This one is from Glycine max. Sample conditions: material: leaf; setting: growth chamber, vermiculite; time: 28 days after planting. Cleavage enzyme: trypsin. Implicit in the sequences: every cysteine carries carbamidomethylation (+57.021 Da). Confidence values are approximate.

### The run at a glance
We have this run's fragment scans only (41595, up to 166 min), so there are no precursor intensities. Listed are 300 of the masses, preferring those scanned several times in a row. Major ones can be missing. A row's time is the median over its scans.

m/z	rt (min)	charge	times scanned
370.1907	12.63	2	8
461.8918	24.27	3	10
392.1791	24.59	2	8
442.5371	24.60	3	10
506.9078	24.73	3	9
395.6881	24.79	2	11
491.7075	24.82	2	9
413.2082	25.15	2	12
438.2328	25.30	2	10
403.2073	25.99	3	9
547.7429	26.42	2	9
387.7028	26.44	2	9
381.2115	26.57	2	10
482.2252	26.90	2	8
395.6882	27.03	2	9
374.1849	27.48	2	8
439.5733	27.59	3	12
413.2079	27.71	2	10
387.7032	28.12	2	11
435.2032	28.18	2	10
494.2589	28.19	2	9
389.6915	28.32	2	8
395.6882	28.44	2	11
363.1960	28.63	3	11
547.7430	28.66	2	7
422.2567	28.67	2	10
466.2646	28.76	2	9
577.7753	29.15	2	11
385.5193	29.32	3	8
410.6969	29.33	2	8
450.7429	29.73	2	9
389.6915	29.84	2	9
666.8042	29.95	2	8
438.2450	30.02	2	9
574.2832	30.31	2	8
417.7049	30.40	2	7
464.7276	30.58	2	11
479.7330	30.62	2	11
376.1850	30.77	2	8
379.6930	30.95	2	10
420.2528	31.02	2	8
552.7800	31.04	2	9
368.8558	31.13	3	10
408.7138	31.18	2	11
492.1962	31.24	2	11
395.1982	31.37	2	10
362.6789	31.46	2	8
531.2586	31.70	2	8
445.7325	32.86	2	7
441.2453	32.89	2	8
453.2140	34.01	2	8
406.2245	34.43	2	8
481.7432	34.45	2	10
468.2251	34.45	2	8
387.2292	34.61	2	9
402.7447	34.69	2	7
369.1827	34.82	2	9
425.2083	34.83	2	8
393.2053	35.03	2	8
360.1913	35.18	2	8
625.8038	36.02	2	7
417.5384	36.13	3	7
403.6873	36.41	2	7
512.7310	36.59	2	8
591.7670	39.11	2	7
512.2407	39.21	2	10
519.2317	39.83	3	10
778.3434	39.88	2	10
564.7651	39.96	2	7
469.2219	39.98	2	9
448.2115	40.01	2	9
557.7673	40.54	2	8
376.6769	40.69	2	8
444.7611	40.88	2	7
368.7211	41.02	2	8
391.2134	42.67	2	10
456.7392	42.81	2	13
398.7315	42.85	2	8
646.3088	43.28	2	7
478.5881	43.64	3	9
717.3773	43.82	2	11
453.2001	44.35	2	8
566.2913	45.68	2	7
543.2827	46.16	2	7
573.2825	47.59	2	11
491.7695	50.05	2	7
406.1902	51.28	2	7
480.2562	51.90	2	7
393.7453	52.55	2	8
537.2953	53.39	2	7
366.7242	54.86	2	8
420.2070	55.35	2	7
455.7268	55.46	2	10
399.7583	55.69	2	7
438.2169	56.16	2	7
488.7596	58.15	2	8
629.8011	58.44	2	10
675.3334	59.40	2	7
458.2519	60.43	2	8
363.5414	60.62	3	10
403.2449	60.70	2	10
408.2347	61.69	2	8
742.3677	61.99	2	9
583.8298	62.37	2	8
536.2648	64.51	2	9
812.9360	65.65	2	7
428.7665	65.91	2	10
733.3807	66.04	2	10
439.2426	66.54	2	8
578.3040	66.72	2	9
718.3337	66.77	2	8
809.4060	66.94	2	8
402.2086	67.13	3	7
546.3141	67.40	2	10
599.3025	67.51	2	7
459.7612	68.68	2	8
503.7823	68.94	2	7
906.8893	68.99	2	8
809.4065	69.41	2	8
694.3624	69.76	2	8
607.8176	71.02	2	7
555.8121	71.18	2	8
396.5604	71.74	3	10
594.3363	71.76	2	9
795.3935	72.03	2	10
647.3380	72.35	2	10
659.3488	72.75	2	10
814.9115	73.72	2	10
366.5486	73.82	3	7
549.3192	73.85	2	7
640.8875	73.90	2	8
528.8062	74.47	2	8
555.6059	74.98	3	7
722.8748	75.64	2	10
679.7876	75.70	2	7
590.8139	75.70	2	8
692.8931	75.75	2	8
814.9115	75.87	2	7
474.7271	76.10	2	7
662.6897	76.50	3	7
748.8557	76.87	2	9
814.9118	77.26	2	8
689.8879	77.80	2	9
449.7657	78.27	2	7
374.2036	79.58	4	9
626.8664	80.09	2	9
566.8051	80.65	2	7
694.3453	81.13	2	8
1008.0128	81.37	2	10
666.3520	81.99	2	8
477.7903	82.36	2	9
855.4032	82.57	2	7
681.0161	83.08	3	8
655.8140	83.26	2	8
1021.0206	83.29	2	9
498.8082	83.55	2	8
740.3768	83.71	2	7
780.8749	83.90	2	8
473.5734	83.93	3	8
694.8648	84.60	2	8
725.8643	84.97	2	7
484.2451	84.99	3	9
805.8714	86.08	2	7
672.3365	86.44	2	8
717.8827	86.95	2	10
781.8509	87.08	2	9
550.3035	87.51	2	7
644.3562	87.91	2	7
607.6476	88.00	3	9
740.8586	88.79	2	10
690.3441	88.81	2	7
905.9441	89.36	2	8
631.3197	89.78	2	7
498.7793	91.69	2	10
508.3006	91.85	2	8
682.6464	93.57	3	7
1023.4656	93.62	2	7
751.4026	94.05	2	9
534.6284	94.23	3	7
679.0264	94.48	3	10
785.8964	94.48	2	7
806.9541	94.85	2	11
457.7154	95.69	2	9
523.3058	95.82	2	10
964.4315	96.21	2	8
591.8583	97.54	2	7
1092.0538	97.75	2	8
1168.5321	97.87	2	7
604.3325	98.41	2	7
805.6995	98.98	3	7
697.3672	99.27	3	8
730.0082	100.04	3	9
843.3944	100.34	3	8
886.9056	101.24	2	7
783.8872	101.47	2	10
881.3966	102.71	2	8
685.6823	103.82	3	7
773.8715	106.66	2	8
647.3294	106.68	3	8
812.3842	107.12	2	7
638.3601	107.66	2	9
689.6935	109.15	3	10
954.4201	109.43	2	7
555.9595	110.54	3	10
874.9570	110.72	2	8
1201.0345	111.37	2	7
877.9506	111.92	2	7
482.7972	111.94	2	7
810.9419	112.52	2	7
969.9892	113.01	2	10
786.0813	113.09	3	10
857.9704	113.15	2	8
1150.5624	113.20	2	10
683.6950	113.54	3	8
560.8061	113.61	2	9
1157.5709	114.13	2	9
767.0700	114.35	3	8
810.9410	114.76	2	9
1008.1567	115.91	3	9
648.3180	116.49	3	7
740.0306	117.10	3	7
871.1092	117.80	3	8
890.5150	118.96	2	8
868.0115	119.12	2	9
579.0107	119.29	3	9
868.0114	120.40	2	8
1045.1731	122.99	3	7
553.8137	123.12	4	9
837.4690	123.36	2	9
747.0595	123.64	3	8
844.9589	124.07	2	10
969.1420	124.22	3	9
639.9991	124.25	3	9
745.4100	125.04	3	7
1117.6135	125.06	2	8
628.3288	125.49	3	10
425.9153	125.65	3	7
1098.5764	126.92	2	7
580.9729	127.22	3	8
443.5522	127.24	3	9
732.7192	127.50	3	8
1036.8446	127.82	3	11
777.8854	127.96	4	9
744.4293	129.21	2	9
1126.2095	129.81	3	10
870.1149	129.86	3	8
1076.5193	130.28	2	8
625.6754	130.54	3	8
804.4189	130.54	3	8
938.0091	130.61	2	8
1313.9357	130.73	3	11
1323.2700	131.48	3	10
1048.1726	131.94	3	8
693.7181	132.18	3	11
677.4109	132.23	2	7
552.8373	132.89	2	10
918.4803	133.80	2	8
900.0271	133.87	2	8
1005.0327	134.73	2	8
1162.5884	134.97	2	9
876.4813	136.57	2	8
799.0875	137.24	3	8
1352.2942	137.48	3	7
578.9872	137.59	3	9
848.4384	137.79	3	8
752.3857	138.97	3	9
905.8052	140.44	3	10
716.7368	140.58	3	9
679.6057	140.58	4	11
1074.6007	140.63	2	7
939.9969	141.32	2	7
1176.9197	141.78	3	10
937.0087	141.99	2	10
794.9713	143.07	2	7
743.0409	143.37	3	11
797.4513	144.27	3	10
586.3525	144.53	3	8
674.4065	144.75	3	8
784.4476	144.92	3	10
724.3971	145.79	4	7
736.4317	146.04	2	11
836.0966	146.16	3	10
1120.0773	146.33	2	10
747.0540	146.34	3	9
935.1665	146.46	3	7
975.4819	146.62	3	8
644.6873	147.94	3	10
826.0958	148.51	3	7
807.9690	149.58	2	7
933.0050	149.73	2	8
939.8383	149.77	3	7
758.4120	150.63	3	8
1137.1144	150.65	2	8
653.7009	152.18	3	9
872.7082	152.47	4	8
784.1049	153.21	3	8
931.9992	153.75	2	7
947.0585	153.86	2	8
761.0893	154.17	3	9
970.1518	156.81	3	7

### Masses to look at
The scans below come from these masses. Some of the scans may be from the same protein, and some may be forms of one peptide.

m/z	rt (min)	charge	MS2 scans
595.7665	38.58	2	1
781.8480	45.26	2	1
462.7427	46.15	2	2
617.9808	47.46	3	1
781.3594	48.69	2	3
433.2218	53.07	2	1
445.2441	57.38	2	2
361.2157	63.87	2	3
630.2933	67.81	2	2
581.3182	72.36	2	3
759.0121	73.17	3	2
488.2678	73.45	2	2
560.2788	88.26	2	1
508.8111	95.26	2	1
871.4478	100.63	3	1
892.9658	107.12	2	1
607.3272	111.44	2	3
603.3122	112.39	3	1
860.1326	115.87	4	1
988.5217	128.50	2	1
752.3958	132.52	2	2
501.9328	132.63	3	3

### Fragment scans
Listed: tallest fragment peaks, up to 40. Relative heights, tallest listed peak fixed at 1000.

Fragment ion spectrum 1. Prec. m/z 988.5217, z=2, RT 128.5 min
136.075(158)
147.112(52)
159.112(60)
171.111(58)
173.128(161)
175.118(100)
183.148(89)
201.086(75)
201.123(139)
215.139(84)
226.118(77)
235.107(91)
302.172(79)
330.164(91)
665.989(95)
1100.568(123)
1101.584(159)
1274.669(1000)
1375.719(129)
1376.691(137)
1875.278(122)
Putative IDs:
1. SLEASLTPQEIAEFLATR	90%
From: Protein phosphatase (LOC100815469, A0A0R0FWY4)
Fragment matches:
173.128  a2
175.118  y1
201.086  EA internal
201.123  b2
215.139  LT internal
226.118  PQ internal
302.172  a3
330.164  b3
1274.669  y11
1375.719  y12

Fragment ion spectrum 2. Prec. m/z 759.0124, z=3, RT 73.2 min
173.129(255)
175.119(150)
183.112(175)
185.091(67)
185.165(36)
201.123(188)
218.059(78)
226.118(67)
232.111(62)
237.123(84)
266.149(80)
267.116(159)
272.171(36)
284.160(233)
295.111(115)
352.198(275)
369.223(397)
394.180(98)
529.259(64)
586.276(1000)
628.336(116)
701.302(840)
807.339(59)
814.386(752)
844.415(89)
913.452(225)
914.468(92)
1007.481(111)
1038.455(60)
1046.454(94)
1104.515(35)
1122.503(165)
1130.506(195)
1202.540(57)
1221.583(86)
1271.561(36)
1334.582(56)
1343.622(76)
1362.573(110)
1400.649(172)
Putative IDs:
1. VTTYGESHGGGVGCVIDGCPPR	99%
From: Chorismate synthase (LOC100814518, I1NHF4)
Fragment matches:
173.129  a2
175.119  y1
183.112  b2-H2O
201.123  b2
218.059  GC internal
272.171  y2
284.160  b3-H2O
352.198  y3-NH3
369.223  y3
529.259  y4
586.276  y5
701.302  y6
814.386  y7
913.452  y8
1046.454  b11
1130.506  y10
1202.540  b13
1334.582  a14
1343.622  y13
1362.573  b14
1400.649  y14

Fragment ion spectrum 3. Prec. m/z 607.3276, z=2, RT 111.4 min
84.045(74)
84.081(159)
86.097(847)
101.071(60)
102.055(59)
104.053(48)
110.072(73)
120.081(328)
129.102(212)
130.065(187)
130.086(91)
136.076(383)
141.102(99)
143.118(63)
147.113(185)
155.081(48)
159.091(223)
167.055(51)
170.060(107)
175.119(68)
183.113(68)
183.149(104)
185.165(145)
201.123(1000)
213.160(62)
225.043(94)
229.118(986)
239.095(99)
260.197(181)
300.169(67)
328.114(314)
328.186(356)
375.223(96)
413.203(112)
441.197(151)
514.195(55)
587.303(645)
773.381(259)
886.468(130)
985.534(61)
Putative IDs:
1. DLVLWPDDLK	99%
From: red chlorophyll catabolite reductase (LOC100780934, C6TDC0)
Fragment matches:
84.081  Imm-K-NH3
86.097  Imm-L/I
129.102  y1-H2O
130.086  y1-NH3
147.113  y1
159.091  Imm-W
185.165  LV-CO internal
201.123  a2
213.160  LV internal
229.118  b2
260.197  y2
300.169  LW internal
328.114  PDD internal
328.186  b3
375.223  y3
441.197  PDDL internal
514.195  WPDD internal
587.303  y5
773.381  y6
886.468  y7
985.534  y8

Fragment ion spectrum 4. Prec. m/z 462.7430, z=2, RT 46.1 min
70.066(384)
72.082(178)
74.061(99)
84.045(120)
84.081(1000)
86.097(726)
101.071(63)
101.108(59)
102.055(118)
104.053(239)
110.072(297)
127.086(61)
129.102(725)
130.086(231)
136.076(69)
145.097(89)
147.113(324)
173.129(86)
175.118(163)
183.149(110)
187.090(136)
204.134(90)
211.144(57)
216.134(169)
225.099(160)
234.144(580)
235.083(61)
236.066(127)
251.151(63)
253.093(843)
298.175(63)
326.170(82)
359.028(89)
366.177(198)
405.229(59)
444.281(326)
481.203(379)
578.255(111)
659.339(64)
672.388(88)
Putative IDs:
1. DHLDPISK	99%
From: red chlorophyll catabolite reductase (LOC100780934, C6TDC0)
Fragment matches:
70.066  Imm-P
84.081  Imm-K-NH3
86.097  Imm-L/I
101.108  Imm-K
110.072  Imm-H
129.102  y1-H2O
130.086  y1-NH3
147.113  y1
183.149  PI-CO internal
211.144  PI internal
216.134  y2-H2O
225.099  a2
234.144  y2
235.083  b2-H2O
251.151  HL internal
253.093  b2
298.175  PIS internal
326.170  LDP internal
366.177  b3
405.229  y7 2+
444.281  y4
481.203  b4
578.255  b5
672.388  y6

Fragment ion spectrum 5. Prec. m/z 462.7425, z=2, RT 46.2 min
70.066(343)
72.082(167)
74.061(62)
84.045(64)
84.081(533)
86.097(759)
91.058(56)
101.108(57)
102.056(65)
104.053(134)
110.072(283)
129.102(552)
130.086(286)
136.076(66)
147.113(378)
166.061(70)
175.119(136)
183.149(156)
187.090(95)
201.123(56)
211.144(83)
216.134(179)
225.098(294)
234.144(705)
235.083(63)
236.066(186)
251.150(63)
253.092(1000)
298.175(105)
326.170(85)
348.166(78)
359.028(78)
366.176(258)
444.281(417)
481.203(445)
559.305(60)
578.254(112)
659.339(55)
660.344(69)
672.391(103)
The same precursor as scan 4 and at about the same time. Shared peaks include that scan's b2, b3, b4, b5, y1, y2, y4 and y6.
Putative IDs:
1. DHLDPISK	99%
From: red chlorophyll catabolite reductase (LOC100780934, C6TDC0)
Fragment matches:
70.066  Imm-P
84.081  Imm-K-NH3
86.097  Imm-L/I
101.108  Imm-K
110.072  Imm-H
129.102  y1-H2O
130.086  y1-NH3
147.113  y1
183.149  PI-CO internal
201.123  IS internal
211.144  PI internal
216.134  y2-H2O
225.098  a2
234.144  y2
235.083  b2-H2O
251.150  HL internal
253.092  b2
298.175  PIS internal
326.170  LDP internal
348.166  b3-H2O
366.176  b3
444.281  y4
481.203  b4
559.305  y5
578.254  b5
672.391  y6

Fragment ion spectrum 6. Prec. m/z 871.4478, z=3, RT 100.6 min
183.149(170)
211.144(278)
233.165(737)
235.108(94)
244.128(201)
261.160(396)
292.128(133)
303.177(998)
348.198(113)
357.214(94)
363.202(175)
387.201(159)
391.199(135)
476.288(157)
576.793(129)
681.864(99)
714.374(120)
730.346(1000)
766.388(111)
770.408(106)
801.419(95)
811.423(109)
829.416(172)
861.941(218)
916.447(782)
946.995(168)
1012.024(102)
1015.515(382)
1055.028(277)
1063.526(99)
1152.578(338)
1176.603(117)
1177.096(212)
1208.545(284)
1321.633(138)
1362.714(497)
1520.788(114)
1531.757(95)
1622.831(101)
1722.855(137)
Putative IDs:
1. IFSGVSEGITTGTPIHVSVPNTDQR	99%
From: Chorismate synthase (LOC100814518, I1NHF4)
Fragment matches:
183.149  PI-CO internal
211.144  PI internal
233.165  a2
235.108  FS internal
244.128  SGV internal
261.160  b2
292.128  FSG internal
303.177  y2
348.198  b3
387.201  b4-H2O
391.199  FSGV internal
576.793  y10 2+
681.864  y12 2+
730.346  y6
811.423  y15 2+
829.416  y7
861.941  y16 2+
916.447  y8
946.995  y18 2+
1015.515  y9
1055.028  y20 2+
1152.578  y10
1176.603  y23 2+
1177.096  y23 2+ isotope
1362.714  y12
1520.788  y14
1722.855  y16

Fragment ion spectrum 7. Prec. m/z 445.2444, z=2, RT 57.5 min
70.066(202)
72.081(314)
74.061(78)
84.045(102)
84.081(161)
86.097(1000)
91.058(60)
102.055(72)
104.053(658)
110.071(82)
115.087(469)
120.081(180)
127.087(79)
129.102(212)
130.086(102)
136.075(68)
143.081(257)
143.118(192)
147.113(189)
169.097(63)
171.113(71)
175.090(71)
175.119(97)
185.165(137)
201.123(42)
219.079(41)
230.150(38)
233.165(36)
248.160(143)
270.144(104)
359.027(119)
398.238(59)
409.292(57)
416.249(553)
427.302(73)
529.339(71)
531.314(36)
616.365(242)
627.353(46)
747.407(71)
Putative IDs:
1. AAMSLPATK	99%
From: Chorismate synthase (LOC100814518, I1NHF4)
Fragment matches:
70.066  Imm-P
74.061  Imm-T
84.081  Imm-K-NH3
86.097  Imm-L/I
104.053  Imm-M
115.087  a2
129.102  y1-H2O
130.086  y1-NH3
143.081  b2
147.113  y1
169.097  PA internal
201.123  SL internal
219.079  MS internal
230.150  y2-H2O
248.160  y2
270.144  PAT internal
398.238  y4-H2O
416.249  y4
529.339  y5
616.365  y6
747.407  y7

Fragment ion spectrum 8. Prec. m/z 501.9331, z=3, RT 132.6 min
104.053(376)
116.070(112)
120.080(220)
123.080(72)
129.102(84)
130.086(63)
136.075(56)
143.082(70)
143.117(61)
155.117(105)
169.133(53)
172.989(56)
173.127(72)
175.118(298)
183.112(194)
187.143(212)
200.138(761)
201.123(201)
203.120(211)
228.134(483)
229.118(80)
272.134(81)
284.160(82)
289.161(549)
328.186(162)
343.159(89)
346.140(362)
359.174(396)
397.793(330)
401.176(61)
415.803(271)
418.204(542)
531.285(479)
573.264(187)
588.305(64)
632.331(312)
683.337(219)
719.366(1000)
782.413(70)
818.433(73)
Putative IDs:
1. NLMVDLVSTLENR	99%
From: red chlorophyll catabolite reductase (LOC100780934, C6TDC0)
Fragment matches:
104.053  Imm-M
175.118  y1
200.138  a2
201.123  DL-CO internal
228.134  b2
229.118  DL internal
272.134  y2-NH3
289.161  y2
328.186  VDL internal
346.140  MVD internal
359.174  b3
401.176  y3-NH3
418.204  y3
531.285  y4
573.264  b5
632.331  y5
719.366  y6
818.433  y7

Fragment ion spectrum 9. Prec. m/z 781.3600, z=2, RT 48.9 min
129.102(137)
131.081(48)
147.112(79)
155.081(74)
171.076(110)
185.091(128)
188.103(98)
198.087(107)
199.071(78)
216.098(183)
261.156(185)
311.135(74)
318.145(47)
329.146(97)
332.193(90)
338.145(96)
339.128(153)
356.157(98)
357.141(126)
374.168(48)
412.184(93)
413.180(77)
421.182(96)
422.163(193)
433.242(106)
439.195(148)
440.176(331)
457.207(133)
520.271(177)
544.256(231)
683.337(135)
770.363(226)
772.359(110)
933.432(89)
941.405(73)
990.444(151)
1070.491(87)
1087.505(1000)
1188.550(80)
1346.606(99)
Putative IDs:
1. QSGTTPGYSYSTANK	99%
From: Cytochrome c domain-containing protein (LOC100500015, C6SZC5)
Fragment matches:
129.102  y1-H2O
147.112  y1
155.081  PG internal
188.103  a2
198.087  b2-H2O
199.071  b2-NH3
216.098  b2
261.156  y2
318.145  PGY internal
332.193  y3
356.157  b4-H2O
357.141  b4-NH3
374.168  b4
433.242  y4
457.207  b5-H2O
520.271  y5
544.256  y10 2+
683.337  y6
770.363  y7
772.359  precursor-H2O 2+
933.432  y8
990.444  y9
1070.491  y10-NH3
1087.505  y10
1188.550  y11
1346.606  y13

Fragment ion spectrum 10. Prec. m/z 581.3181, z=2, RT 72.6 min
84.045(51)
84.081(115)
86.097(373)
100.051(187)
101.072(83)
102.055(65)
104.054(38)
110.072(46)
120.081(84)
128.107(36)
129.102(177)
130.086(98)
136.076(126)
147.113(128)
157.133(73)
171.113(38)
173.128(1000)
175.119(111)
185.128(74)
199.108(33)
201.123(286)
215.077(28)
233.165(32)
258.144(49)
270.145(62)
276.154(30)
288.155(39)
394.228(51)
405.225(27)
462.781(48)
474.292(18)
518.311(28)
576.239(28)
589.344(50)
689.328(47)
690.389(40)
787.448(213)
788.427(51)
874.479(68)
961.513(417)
Putative IDs:
1. TVSSPTAIMVR	99%
From: red chlorophyll catabolite reductase (LOC100780934, C6TDC0)
Fragment matches:
86.097  Imm-L/I
104.054  Imm-M
157.133  AI-CO internal
171.113  PT-CO internal
173.128  a2
175.119  y1
185.128  AI internal
199.108  PT internal
201.123  b2
270.145  b3-H2O
288.155  b3
394.228  y7 2+
405.225  y3
518.311  y4
589.344  y5
690.389  y6
787.448  y7
874.479  y8
961.513  y9

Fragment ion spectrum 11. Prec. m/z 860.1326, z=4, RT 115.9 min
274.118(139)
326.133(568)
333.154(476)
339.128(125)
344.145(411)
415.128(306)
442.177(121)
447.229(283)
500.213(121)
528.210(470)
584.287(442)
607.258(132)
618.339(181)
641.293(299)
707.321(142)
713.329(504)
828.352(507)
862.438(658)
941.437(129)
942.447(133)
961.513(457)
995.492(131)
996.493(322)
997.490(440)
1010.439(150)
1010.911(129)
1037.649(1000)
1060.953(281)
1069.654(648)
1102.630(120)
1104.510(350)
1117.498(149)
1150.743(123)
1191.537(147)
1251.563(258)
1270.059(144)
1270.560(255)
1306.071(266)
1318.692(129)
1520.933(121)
Putative IDs:
1. GFQFGSGFAGTFLTGSEHNDEFYIDEHGNTR	90%
From: Chorismate synthase (LOC100814518, I1NHF4)
Fragment matches:
333.154  b3
447.229  y4
584.287  y5
607.258  b6-NH3
713.329  y6
828.352  b8
941.437  y8
942.447  y8 isotope
1010.439  y17 2+
1060.953  y18 2+
1104.510  y9
1117.498  y19 2+
1251.563  y10
1270.059  y22 2+
1270.560  y22 2+ isotope

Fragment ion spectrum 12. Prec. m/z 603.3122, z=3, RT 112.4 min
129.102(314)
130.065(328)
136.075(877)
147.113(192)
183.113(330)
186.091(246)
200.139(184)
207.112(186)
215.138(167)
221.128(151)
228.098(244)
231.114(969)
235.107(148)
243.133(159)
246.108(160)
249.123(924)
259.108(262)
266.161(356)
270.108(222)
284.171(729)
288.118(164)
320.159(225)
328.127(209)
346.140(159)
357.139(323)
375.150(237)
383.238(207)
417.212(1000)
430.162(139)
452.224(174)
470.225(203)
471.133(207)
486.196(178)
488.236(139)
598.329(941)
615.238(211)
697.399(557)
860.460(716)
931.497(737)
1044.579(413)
Putative IDs:
1. EFSGTEILAYVSQVHK	99%
From: Chorismate synthase (LOC100814518, I1NHF4)
Fragment matches:
129.102  y1-H2O
136.075  Imm-Y
147.113  y1
207.112  FS-CO internal
215.138  EI-CO internal
228.098  SGT-H2O internal
235.107  FS internal
243.133  EI internal
246.108  SGT internal
249.123  a2
259.108  b2-H2O
266.161  y2-H2O
270.108  GTE-H2O internal
284.171  y2
288.118  GTE internal
346.140  b3-H2O
375.150  SGTE internal
383.238  y3
452.224  SQVH internal
598.329  y5
697.399  y6
860.460  y7
931.497  y8
1044.579  y9

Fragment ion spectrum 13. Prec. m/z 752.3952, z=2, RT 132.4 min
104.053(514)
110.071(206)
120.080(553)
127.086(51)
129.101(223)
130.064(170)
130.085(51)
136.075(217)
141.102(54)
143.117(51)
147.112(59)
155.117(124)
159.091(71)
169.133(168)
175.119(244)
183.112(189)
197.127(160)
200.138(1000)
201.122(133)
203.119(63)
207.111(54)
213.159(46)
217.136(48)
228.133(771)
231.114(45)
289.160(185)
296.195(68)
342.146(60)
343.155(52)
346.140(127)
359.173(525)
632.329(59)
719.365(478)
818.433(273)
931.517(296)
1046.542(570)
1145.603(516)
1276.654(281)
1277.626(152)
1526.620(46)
Same neutral mass as scan 8, at another charge and at about the same time. Recurring here: scan 8's b2, b3, y1, y2, y5, y6 and y7.
Putative IDs:
1. NLMVDLVSTLENR	99%
From: red chlorophyll catabolite reductase (LOC100780934, C6TDC0)
Fragment matches:
104.053  Imm-M
175.119  y1
200.138  a2
203.119  MV-CO internal
213.159  LV internal
228.133  b2
231.114  MV internal
289.160  y2
342.146  b3-NH3
346.140  MVD internal
359.173  b3
632.329  y5
719.365  y6
818.433  y7
931.517  y8
1046.542  y9
1145.603  y10
1276.654  y11

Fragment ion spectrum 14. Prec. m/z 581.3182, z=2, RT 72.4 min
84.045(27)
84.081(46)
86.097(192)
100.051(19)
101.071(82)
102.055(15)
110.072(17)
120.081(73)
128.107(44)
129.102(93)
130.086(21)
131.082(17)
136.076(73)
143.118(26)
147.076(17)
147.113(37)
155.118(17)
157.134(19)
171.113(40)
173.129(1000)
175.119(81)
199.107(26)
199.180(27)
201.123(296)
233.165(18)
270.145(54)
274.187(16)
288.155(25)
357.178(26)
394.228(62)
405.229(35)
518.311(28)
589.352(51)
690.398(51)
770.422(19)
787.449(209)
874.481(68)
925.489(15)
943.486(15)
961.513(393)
Same precursor as scan 10 and at about the same time. Recurring here: that scan's y3, y4, y5, y6, y7, y7 2+, y8 and y9.
Putative IDs:
1. TVSSPTAIMVR	99%
From: red chlorophyll catabolite reductase (LOC100780934, C6TDC0)
Fragment matches:
86.097  Imm-L/I
171.113  PT-CO internal
173.129  a2
175.119  y1
199.107  PT internal
201.123  b2
270.145  b3-H2O
274.187  y2
288.155  b3
357.178  b4-H2O
394.228  y7 2+
405.229  y3
518.311  y4
589.352  y5
690.398  y6
770.422  y7-NH3
787.449  y7
874.481  y8
961.513  y9

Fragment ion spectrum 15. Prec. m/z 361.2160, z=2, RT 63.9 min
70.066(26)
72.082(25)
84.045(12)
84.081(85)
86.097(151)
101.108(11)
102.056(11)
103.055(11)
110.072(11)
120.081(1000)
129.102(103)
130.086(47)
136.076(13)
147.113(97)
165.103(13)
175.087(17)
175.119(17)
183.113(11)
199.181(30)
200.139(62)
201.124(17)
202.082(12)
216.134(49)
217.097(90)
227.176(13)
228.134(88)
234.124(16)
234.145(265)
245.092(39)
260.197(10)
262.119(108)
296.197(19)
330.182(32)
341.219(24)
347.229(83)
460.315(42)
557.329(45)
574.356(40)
Putative IDs:
1. GGFILSK	65%
2. something unlisted	35%
From: ABC transporter domain-containing protein (LOC100793825, I1MCJ9), if the peptide is right
Fragment matches:
84.081  Imm-K-NH3
86.097  Imm-L/I
101.108  Imm-K
120.081  Imm-F
129.102  y1-H2O
130.086  y1-NH3
147.113  y1
183.113  LS-H2O internal
199.181  IL-CO internal
201.124  LS internal
216.134  y2-H2O
227.176  IL internal
234.124  a3
234.145  y2
262.119  b3
347.229  y3
460.315  y4

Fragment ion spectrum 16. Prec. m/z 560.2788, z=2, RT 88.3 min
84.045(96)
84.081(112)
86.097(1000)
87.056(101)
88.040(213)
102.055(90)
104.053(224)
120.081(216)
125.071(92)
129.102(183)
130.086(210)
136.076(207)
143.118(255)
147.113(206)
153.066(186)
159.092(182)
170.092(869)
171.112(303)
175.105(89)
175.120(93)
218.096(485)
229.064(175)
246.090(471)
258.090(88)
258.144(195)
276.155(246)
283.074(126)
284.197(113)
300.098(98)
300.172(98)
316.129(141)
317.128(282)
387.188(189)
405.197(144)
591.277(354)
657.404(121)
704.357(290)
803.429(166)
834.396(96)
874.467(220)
Putative IDs:
1. NMAVIWEEK	99%
From: Cytochrome c domain-containing protein (LOC100500015, C6SZC5)
Fragment matches:
84.045  Imm-E-H2O
84.081  Imm-K-NH3
86.097  Imm-L/I
87.056  a1
102.055  Imm-E
104.053  Imm-M
129.102  y1-H2O
130.086  y1-NH3
143.118  AV-CO internal
147.113  y1
159.092  Imm-W
171.112  AV internal
218.096  a2
229.064  b2-NH3
246.090  b2
258.144  y2-H2O
276.155  y2
284.197  AVI internal
300.098  b3-NH3
300.172  IW internal
316.129  WE internal
317.128  b3
387.188  y3-H2O
405.197  y3
591.277  y4
704.357  y5
803.429  y6
874.467  y7

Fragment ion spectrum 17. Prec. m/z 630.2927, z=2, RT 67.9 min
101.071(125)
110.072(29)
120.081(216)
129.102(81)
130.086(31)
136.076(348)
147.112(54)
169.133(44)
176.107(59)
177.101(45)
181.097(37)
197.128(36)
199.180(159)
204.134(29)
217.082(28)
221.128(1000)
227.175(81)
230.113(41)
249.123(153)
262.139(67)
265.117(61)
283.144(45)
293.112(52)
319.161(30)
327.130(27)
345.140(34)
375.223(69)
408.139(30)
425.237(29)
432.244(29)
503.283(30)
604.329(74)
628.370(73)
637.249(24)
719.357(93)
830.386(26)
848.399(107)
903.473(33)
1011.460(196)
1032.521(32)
Putative IDs:
1. TFYEDTQLDK	99%
From: red chlorophyll catabolite reductase (LOC100780934, C6TDC0)
Fragment matches:
101.071  Imm-Q
120.081  Imm-F
129.102  y1-H2O
130.086  y1-NH3
136.076  Imm-Y
147.112  y1
217.082  DT internal
221.128  a2
230.113  TQ internal
249.123  b2
262.139  y2
265.117  YE-CO internal
293.112  YE internal
327.130  DTQ-H2O internal
345.140  DTQ internal
375.223  y3
408.139  YED internal
503.283  y4
604.329  y5
719.357  y6
830.386  y7-H2O
848.399  y7
1011.460  y8

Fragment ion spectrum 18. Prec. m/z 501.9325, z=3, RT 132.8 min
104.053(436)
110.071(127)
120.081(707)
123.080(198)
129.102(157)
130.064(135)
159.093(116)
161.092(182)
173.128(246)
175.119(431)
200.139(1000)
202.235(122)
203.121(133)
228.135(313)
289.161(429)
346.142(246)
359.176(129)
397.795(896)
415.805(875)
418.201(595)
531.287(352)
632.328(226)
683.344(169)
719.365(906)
Same neutral mass as scan 13, at another charge and at about the same time. Recurring here: scan 13's b2, b3, y1, y2, y5 and y6.
Putative IDs:
1. NLMVDLVSTLENR	99%
From: red chlorophyll catabolite reductase (LOC100780934, C6TDC0)
Fragment matches:
104.053  Imm-M
175.119  y1
200.139  a2
228.135  b2
289.161  y2
346.142  MVD internal
359.176  b3
418.201  y3
531.287  y4
632.328  y5
719.365  y6

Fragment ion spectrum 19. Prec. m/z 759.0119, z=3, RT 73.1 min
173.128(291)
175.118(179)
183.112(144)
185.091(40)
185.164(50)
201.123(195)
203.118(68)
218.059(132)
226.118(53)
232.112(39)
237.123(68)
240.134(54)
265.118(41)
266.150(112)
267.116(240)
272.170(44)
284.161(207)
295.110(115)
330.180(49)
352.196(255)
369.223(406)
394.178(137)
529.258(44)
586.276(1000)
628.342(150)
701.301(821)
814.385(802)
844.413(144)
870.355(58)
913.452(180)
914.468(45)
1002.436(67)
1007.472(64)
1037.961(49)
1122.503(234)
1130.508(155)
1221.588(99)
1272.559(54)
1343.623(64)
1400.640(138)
The same precursor as scan 2 and at about the same time. Shared peaks include scan 2's y4, y5, y6, y7, y8, y10, y13 and y14.
Putative IDs:
1. VTTYGESHGGGVGCVIDGCPPR	99%
From: Chorismate synthase (LOC100814518, I1NHF4)
Fragment matches:
173.128  a2
175.118  y1
183.112  b2-H2O
201.123  b2
218.059  GC internal
237.123  TY-CO internal
265.118  TY internal
272.170  y2
284.161  b3-H2O
352.196  y3-NH3
369.223  y3
529.258  y4
586.276  y5
701.301  y6
814.385  y7
913.452  y8
1002.436  b20 2+
1037.961  y20 2+
1130.508  y10
1343.623  y13
1400.640  y14

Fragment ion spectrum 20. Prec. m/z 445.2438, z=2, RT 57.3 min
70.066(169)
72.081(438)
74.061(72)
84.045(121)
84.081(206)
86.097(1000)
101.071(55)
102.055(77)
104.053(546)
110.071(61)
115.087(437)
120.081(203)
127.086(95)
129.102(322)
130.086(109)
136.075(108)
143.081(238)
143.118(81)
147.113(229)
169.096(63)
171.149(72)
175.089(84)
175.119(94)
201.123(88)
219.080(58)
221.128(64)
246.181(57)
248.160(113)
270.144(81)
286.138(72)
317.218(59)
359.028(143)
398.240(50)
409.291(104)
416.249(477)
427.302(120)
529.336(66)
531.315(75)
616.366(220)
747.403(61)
The same precursor as scan 7 and at about the same time. Shared peaks include scan 7's b2, y1, y2, y4, y5, y6 and y7.
Putative IDs:
1. AAMSLPATK	99%
From: Chorismate synthase (LOC100814518, I1NHF4)
Fragment matches:
70.066  Imm-P
74.061  Imm-T
84.081  Imm-K-NH3
86.097  Imm-L/I
104.053  Imm-M
115.087  a2
129.102  y1-H2O
130.086  y1-NH3
143.081  b2
147.113  y1
169.096  PA internal
201.123  SL internal
219.080  MS internal
248.160  y2
270.144  PAT internal
398.240  y4-H2O
416.249  y4
529.336  y5
616.366  y6
747.403  y7

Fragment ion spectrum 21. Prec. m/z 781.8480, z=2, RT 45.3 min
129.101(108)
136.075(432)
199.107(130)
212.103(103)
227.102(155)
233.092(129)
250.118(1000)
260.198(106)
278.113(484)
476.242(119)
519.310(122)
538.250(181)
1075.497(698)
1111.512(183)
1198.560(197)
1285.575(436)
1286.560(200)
Putative IDs:
1. NYSSSSSSDETGTLK	90%
From: Uncharacterized protein (LOC100781444, I1L235)
Fragment matches:
129.101  y1-H2O
136.075  Imm-Y
250.118  a2
260.198  y2
278.113  b2
519.310  y5
1111.512  y11
1198.560  y12
1285.575  y13

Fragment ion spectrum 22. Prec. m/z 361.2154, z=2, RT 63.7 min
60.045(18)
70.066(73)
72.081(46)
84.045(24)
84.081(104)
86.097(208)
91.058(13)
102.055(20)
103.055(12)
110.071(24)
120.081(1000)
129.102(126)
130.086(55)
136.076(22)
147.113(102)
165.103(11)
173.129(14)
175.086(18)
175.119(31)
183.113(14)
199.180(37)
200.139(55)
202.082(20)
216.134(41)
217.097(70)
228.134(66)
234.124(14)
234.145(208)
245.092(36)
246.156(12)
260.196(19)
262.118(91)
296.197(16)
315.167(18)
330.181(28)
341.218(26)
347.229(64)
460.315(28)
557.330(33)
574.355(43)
Putative IDs:
1. GGFILSK	70%
2. something unlisted	30%
From: ABC transporter domain-containing protein (LOC100793825, I1MCJ9), if the peptide is right
Fragment matches:
60.045  Imm-S
84.081  Imm-K-NH3
86.097  Imm-L/I
120.081  Imm-F
129.102  y1-H2O
130.086  y1-NH3
147.113  y1
216.134  y2-H2O
234.124  a3
234.145  y2
262.118  b3
347.229  y3
460.315  y4

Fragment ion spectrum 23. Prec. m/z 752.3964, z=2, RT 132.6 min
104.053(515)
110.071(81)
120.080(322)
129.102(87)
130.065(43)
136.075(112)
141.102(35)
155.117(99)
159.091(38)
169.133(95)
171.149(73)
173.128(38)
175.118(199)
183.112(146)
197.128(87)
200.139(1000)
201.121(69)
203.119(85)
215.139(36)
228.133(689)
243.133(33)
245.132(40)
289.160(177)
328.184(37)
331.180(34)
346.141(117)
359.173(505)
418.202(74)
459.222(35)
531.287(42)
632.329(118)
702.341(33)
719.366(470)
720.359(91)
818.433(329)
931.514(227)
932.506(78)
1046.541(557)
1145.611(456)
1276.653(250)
The same neutral mass as scan 8, at another charge and at about the same time. Recurring here: scan 8's b3, y1, y2, y3, y4, y5, y6 and y7.
Putative IDs:
1. NLMVDLVSTLENR	99%
From: red chlorophyll catabolite reductase (LOC100780934, C6TDC0)
Fragment matches:
104.053  Imm-M
175.118  y1
197.128  TL-H2O internal
200.139  a2
215.139  TL internal
228.133  b2
243.133  LE internal
245.132  LM internal
289.160  y2
328.184  VDL internal
331.180  a3
346.141  MVD internal
359.173  b3
418.202  y3
459.222  LMVD internal
531.287  y4
632.329  y5
702.341  y6-NH3
719.366  y6
818.433  y7
931.514  y8
1046.541  y9
1145.611  y10
1276.653  y11

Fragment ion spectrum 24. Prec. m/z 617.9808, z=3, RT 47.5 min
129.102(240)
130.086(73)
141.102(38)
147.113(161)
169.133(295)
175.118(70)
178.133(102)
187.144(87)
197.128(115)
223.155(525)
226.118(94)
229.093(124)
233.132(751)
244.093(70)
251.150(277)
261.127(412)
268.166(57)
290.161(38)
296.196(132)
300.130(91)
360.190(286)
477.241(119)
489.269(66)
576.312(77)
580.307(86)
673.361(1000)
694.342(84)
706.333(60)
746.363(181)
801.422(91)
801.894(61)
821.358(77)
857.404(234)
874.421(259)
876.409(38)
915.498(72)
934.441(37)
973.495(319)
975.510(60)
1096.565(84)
Putative IDs:
1. HITLDNNENKPVTNSR	99%
From: YTH domain-containing family protein (LOC100807919, I1K478)
Fragment matches:
175.118  y1
223.155  a2
251.150  b2
477.241  y4
576.312  y5
580.307  b5
673.361  y6
915.498  y8
Probably mixed in: NNAIDGTCGVGR (2+), giving b2 229.093, b3 300.130, y7 706.333, y8 821.358, y9 934.441

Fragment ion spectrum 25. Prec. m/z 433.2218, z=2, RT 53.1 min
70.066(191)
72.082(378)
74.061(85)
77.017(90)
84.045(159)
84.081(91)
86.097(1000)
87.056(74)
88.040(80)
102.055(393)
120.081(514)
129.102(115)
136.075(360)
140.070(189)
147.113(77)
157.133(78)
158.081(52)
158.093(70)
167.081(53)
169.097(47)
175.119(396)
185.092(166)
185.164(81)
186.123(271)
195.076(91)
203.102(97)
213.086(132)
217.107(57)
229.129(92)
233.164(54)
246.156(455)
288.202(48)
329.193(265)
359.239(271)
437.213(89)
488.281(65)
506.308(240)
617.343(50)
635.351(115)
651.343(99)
Putative IDs:
1. ETEFIAR	90%
From: Chorismate synthase (LOC100814518, I1NHF4)
Fragment matches:
74.061  Imm-T
84.045  Imm-E-H2O
86.097  Imm-L/I
102.055  a1
120.081  Imm-F
158.093  y1-NH3
175.119  y1
203.102  a2
213.086  b2-H2O
229.129  y2-NH3
246.156  y2
359.239  y3
506.308  y4
617.343  y5-H2O
635.351  y5

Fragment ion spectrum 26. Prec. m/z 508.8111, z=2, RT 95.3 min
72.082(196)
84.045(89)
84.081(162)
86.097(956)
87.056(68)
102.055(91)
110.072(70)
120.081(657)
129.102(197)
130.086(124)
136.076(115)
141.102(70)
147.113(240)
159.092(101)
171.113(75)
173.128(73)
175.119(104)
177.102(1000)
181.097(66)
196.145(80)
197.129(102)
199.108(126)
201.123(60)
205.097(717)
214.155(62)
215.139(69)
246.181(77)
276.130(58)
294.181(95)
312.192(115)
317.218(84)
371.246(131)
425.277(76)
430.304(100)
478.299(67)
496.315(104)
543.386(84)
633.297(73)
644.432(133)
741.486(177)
Putative IDs:
1. GFAPTILAVK	99%
From: YTH domain-containing family protein (LOC100807919, I1K478)
Fragment matches:
72.082  Imm-V
84.081  Imm-K-NH3
86.097  Imm-L/I
120.081  Imm-F
129.102  y1-H2O
130.086  y1-NH3
147.113  y1
171.113  AV internal
177.102  a2
181.097  PT-H2O internal
197.129  TI-H2O internal
199.108  PT internal
205.097  b2
215.139  TI internal
246.181  y2
276.130  b3
294.181  PTI-H2O internal
312.192  PTI internal
317.218  y3
371.246  y7 2+
425.277  PTIL internal
430.304  y4
496.315  PTILA internal
543.386  y5
644.432  y6
741.486  y7

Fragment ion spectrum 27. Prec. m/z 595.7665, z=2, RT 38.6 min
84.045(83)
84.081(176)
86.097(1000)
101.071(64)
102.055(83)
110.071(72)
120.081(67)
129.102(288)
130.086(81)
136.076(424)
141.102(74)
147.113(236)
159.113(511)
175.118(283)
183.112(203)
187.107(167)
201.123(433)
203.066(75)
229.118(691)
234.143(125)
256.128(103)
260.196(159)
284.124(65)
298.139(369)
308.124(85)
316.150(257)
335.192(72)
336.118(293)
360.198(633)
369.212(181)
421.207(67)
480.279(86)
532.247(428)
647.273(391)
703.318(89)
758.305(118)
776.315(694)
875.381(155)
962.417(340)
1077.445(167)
Putative IDs:
1. LDSVEDGDGQR	99%
From: Protein phosphatase (LOC100815469, A0A0R0FWY4)
Fragment matches:
84.045  Imm-E-H2O
86.097  Imm-L/I
101.071  Imm-Q
102.055  Imm-E
159.113  SV-CO internal
175.118  y1
187.107  SV internal
201.123  a2
203.066  DS internal
229.118  b2
298.139  b3-H2O
316.150  b3
360.198  y3
532.247  y5
647.273  y6
758.305  y7-H2O
776.315  y7
875.381  y8
962.417  y9
1077.445  y10

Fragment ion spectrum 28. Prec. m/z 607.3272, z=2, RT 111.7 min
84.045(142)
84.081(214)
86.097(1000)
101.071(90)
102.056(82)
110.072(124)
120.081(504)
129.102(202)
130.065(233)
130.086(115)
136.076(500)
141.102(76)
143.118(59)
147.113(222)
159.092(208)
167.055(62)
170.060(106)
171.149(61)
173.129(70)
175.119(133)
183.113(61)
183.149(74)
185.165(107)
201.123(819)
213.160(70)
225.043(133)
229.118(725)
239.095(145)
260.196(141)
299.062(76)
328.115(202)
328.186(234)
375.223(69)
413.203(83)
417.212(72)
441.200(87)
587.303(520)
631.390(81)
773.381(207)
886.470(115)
The same precursor as scan 3 and at about the same time. Shared peaks include scan 3's b2, b3, y1, y2, y3, y5, y6 and y7.
Putative IDs:
1. DLVLWPDDLK	99%
From: red chlorophyll catabolite reductase (LOC100780934, C6TDC0)
Fragment matches:
84.081  Imm-K-NH3
86.097  Imm-L/I
129.102  y1-H2O
130.086  y1-NH3
147.113  y1
159.092  Imm-W
185.165  LV-CO internal
201.123  a2
213.160  LV internal
229.118  b2
260.196  y2
328.115  PDD internal
328.186  b3
375.223  y3
441.200  PDDL internal
587.303  y5
773.381  y6
886.470  y7

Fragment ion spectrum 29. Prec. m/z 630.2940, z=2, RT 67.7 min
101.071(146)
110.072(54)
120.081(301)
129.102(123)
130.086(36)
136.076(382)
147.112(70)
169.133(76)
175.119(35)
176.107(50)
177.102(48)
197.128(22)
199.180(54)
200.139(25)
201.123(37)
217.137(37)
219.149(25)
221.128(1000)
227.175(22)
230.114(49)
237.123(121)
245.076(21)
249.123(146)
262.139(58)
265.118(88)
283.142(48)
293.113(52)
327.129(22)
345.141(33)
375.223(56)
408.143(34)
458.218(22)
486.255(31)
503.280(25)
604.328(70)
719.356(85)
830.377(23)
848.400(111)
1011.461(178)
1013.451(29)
Same precursor as scan 17 and at about the same time. Recurring here: scan 17's y1, y2, y3, y4, y5, y6, y7 and y8.
Putative IDs:
1. TFYEDTQLDK	99%
From: red chlorophyll catabolite reductase (LOC100780934, C6TDC0)
Fragment matches:
101.071  Imm-Q
120.081  Imm-F
129.102  y1-H2O
130.086  y1-NH3
136.076  Imm-Y
147.112  y1
221.128  a2
230.114  TQ internal
245.076  ED internal
249.123  b2
262.139  y2
265.118  YE-CO internal
293.113  YE internal
327.129  DTQ-H2O internal
345.141  DTQ internal
375.223  y3
486.255  y4-NH3
503.280  y4
604.328  y5
719.356  y6
848.400  y7
1011.461  y8

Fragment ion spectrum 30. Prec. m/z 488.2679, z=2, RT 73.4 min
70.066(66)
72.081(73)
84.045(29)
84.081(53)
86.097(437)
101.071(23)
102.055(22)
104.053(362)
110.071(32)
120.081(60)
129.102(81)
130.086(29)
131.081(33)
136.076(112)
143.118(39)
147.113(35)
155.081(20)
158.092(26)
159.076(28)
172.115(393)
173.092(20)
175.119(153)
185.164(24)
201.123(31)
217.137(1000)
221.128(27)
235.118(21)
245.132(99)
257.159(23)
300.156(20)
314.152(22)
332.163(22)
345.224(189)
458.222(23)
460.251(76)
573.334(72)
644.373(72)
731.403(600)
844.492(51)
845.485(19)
Putative IDs:
1. MISAIDAVR	99%
From: Chorismate synthase (LOC100814518, I1NHF4)
Fragment matches:
72.081  Imm-V
86.097  Imm-L/I
104.053  Imm-M
131.081  SA-CO internal
158.092  y1-NH3
159.076  SA internal
175.119  y1
201.123  IS internal
217.137  a2
245.132  b2
257.159  y2-NH3
300.156  AID internal
314.152  b3-H2O
332.163  b3
345.224  y3
460.251  y4
573.334  y5
644.373  y6
731.403  y7
844.492  y8

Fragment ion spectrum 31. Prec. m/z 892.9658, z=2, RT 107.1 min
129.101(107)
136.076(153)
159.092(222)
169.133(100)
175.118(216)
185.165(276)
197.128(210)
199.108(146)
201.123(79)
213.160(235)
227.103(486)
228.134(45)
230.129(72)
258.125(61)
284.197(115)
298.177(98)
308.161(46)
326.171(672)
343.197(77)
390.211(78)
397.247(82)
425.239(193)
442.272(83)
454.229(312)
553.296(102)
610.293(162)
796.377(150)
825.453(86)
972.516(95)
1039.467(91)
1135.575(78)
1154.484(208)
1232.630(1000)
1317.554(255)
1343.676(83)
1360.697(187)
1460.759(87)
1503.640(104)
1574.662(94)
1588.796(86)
Putative IDs:
1. VPEVQPYFSSSLYIR	99%
From: red chlorophyll catabolite reductase (LOC100780934, C6TDC0)
Fragment matches:
136.076  Imm-Y
169.133  a2
175.118  y1
197.128  b2
199.108  PE-CO internal
201.123  SL internal
227.103  PE internal
228.134  VQ internal
298.177  a3
308.161  b3-H2O
326.171  b3
397.247  a4
425.239  b4
454.229  PEVQ internal
553.296  b5
796.377  b7-NH3
825.453  y7
972.516  y8
1135.575  y9
1232.630  y10
1343.676  y11-NH3
1360.697  y11
1588.796  y13
Probably mixed in: VIAWYDNEWGYSQR (2+), giving b2 213.160, b3 284.197, y3 390.211, y5 610.293, y9 1154.484, y10 1317.554, y12 1574.662

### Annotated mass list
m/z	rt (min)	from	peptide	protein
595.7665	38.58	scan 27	LDSVEDGDGQR	Protein phosphatase (A0A0R0FWY4)
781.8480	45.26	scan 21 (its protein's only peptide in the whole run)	NYSSSSSSDETGTLK	Uncharacterized protein (I1L235) (rests on one peptide)
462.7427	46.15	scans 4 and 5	DHLDPISK	red chlorophyll catabolite reductase (C6TDC0)
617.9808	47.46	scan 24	HITLDNNENKPVTNSR	YTH domain-containing family protein (I1K478)
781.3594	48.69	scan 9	QSGTTPGYSYSTANK	Cytochrome c domain-containing protein (C6SZC5)
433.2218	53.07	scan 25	ETEFIAR	Chorismate synthase (I1NHF4)
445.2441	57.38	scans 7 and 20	AAMSLPATK	Chorismate synthase (I1NHF4)
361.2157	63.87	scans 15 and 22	GGFILSK (uncertain)	ABC transporter domain-containing protein (I1MCJ9), if the peptide is right
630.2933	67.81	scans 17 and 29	TFYEDTQLDK	red chlorophyll catabolite reductase (C6TDC0)
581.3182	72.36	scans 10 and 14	TVSSPTAIMVR	red chlorophyll catabolite reductase (C6TDC0)
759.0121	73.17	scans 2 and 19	VTTYGESHGGGVGCVIDGCPPR	Chorismate synthase (I1NHF4)
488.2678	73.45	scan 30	MISAIDAVR	Chorismate synthase (I1NHF4)
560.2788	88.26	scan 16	NMAVIWEEK	Cytochrome c domain-containing protein (C6SZC5)
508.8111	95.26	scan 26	GFAPTILAVK	YTH domain-containing family protein (I1K478)
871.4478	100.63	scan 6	IFSGVSEGITTGTPIHVSVPNTDQR	Chorismate synthase (I1NHF4)
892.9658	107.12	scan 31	VPEVQPYFSSSLYIR	red chlorophyll catabolite reductase (C6TDC0)
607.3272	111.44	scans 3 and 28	DLVLWPDDLK	red chlorophyll catabolite reductase (C6TDC0)
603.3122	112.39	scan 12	EFSGTEILAYVSQVHK	Chorismate synthase (I1NHF4)
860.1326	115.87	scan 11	GFQFGSGFAGTFLTGSEHNDEFYIDEHGNTR	Chorismate synthase (I1NHF4)
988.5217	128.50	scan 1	SLEASLTPQEIAEFLATR	Protein phosphatase (A0A0R0FWY4)
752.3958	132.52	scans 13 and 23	NLMVDLVSTLENR	red chlorophyll catabolite reductase (C6TDC0)
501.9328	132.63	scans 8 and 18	NLMVDLVSTLENR	red chlorophyll catabolite reductase (C6TDC0)

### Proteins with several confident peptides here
- Scans 1 and 27: 2 peptides of Protein phosphatase (LOC100815469, A0A0R0FWY4). These scans cover residues 193-203 and 717-734 of its 778 residues.
- Scans 2, 6, 7, 11, 12, 19, 20, 25 and 30: 7 peptides of Chorismate synthase (LOC100814518, I1NHF4). These scans cover residues 60-81, 115-139, 195-210, 244-252, 288-327 and 371-377 of its 435 residues.
- Scans 3, 4, 5, 8, 10, 13, 14, 17, 18, 23, 28, 29 and 31: 6 peptides of red chlorophyll catabolite reductase (LOC100780934, C6TDC0). These scans cover residues 76-88, 186-205, 213-238 and 255-262 of its 329 residues.
- Scans 9 and 16: 2 peptides of Cytochrome c domain-containing protein (LOC100500015, C6SZC5). These scans cover residues 48-71 of its 112 residues.
- Scans 24 and 26: 2 peptides of YTH domain-containing family protein (LOC100807919, I1K478). These scans cover residues 410-419 and 562-577 of its 708 residues.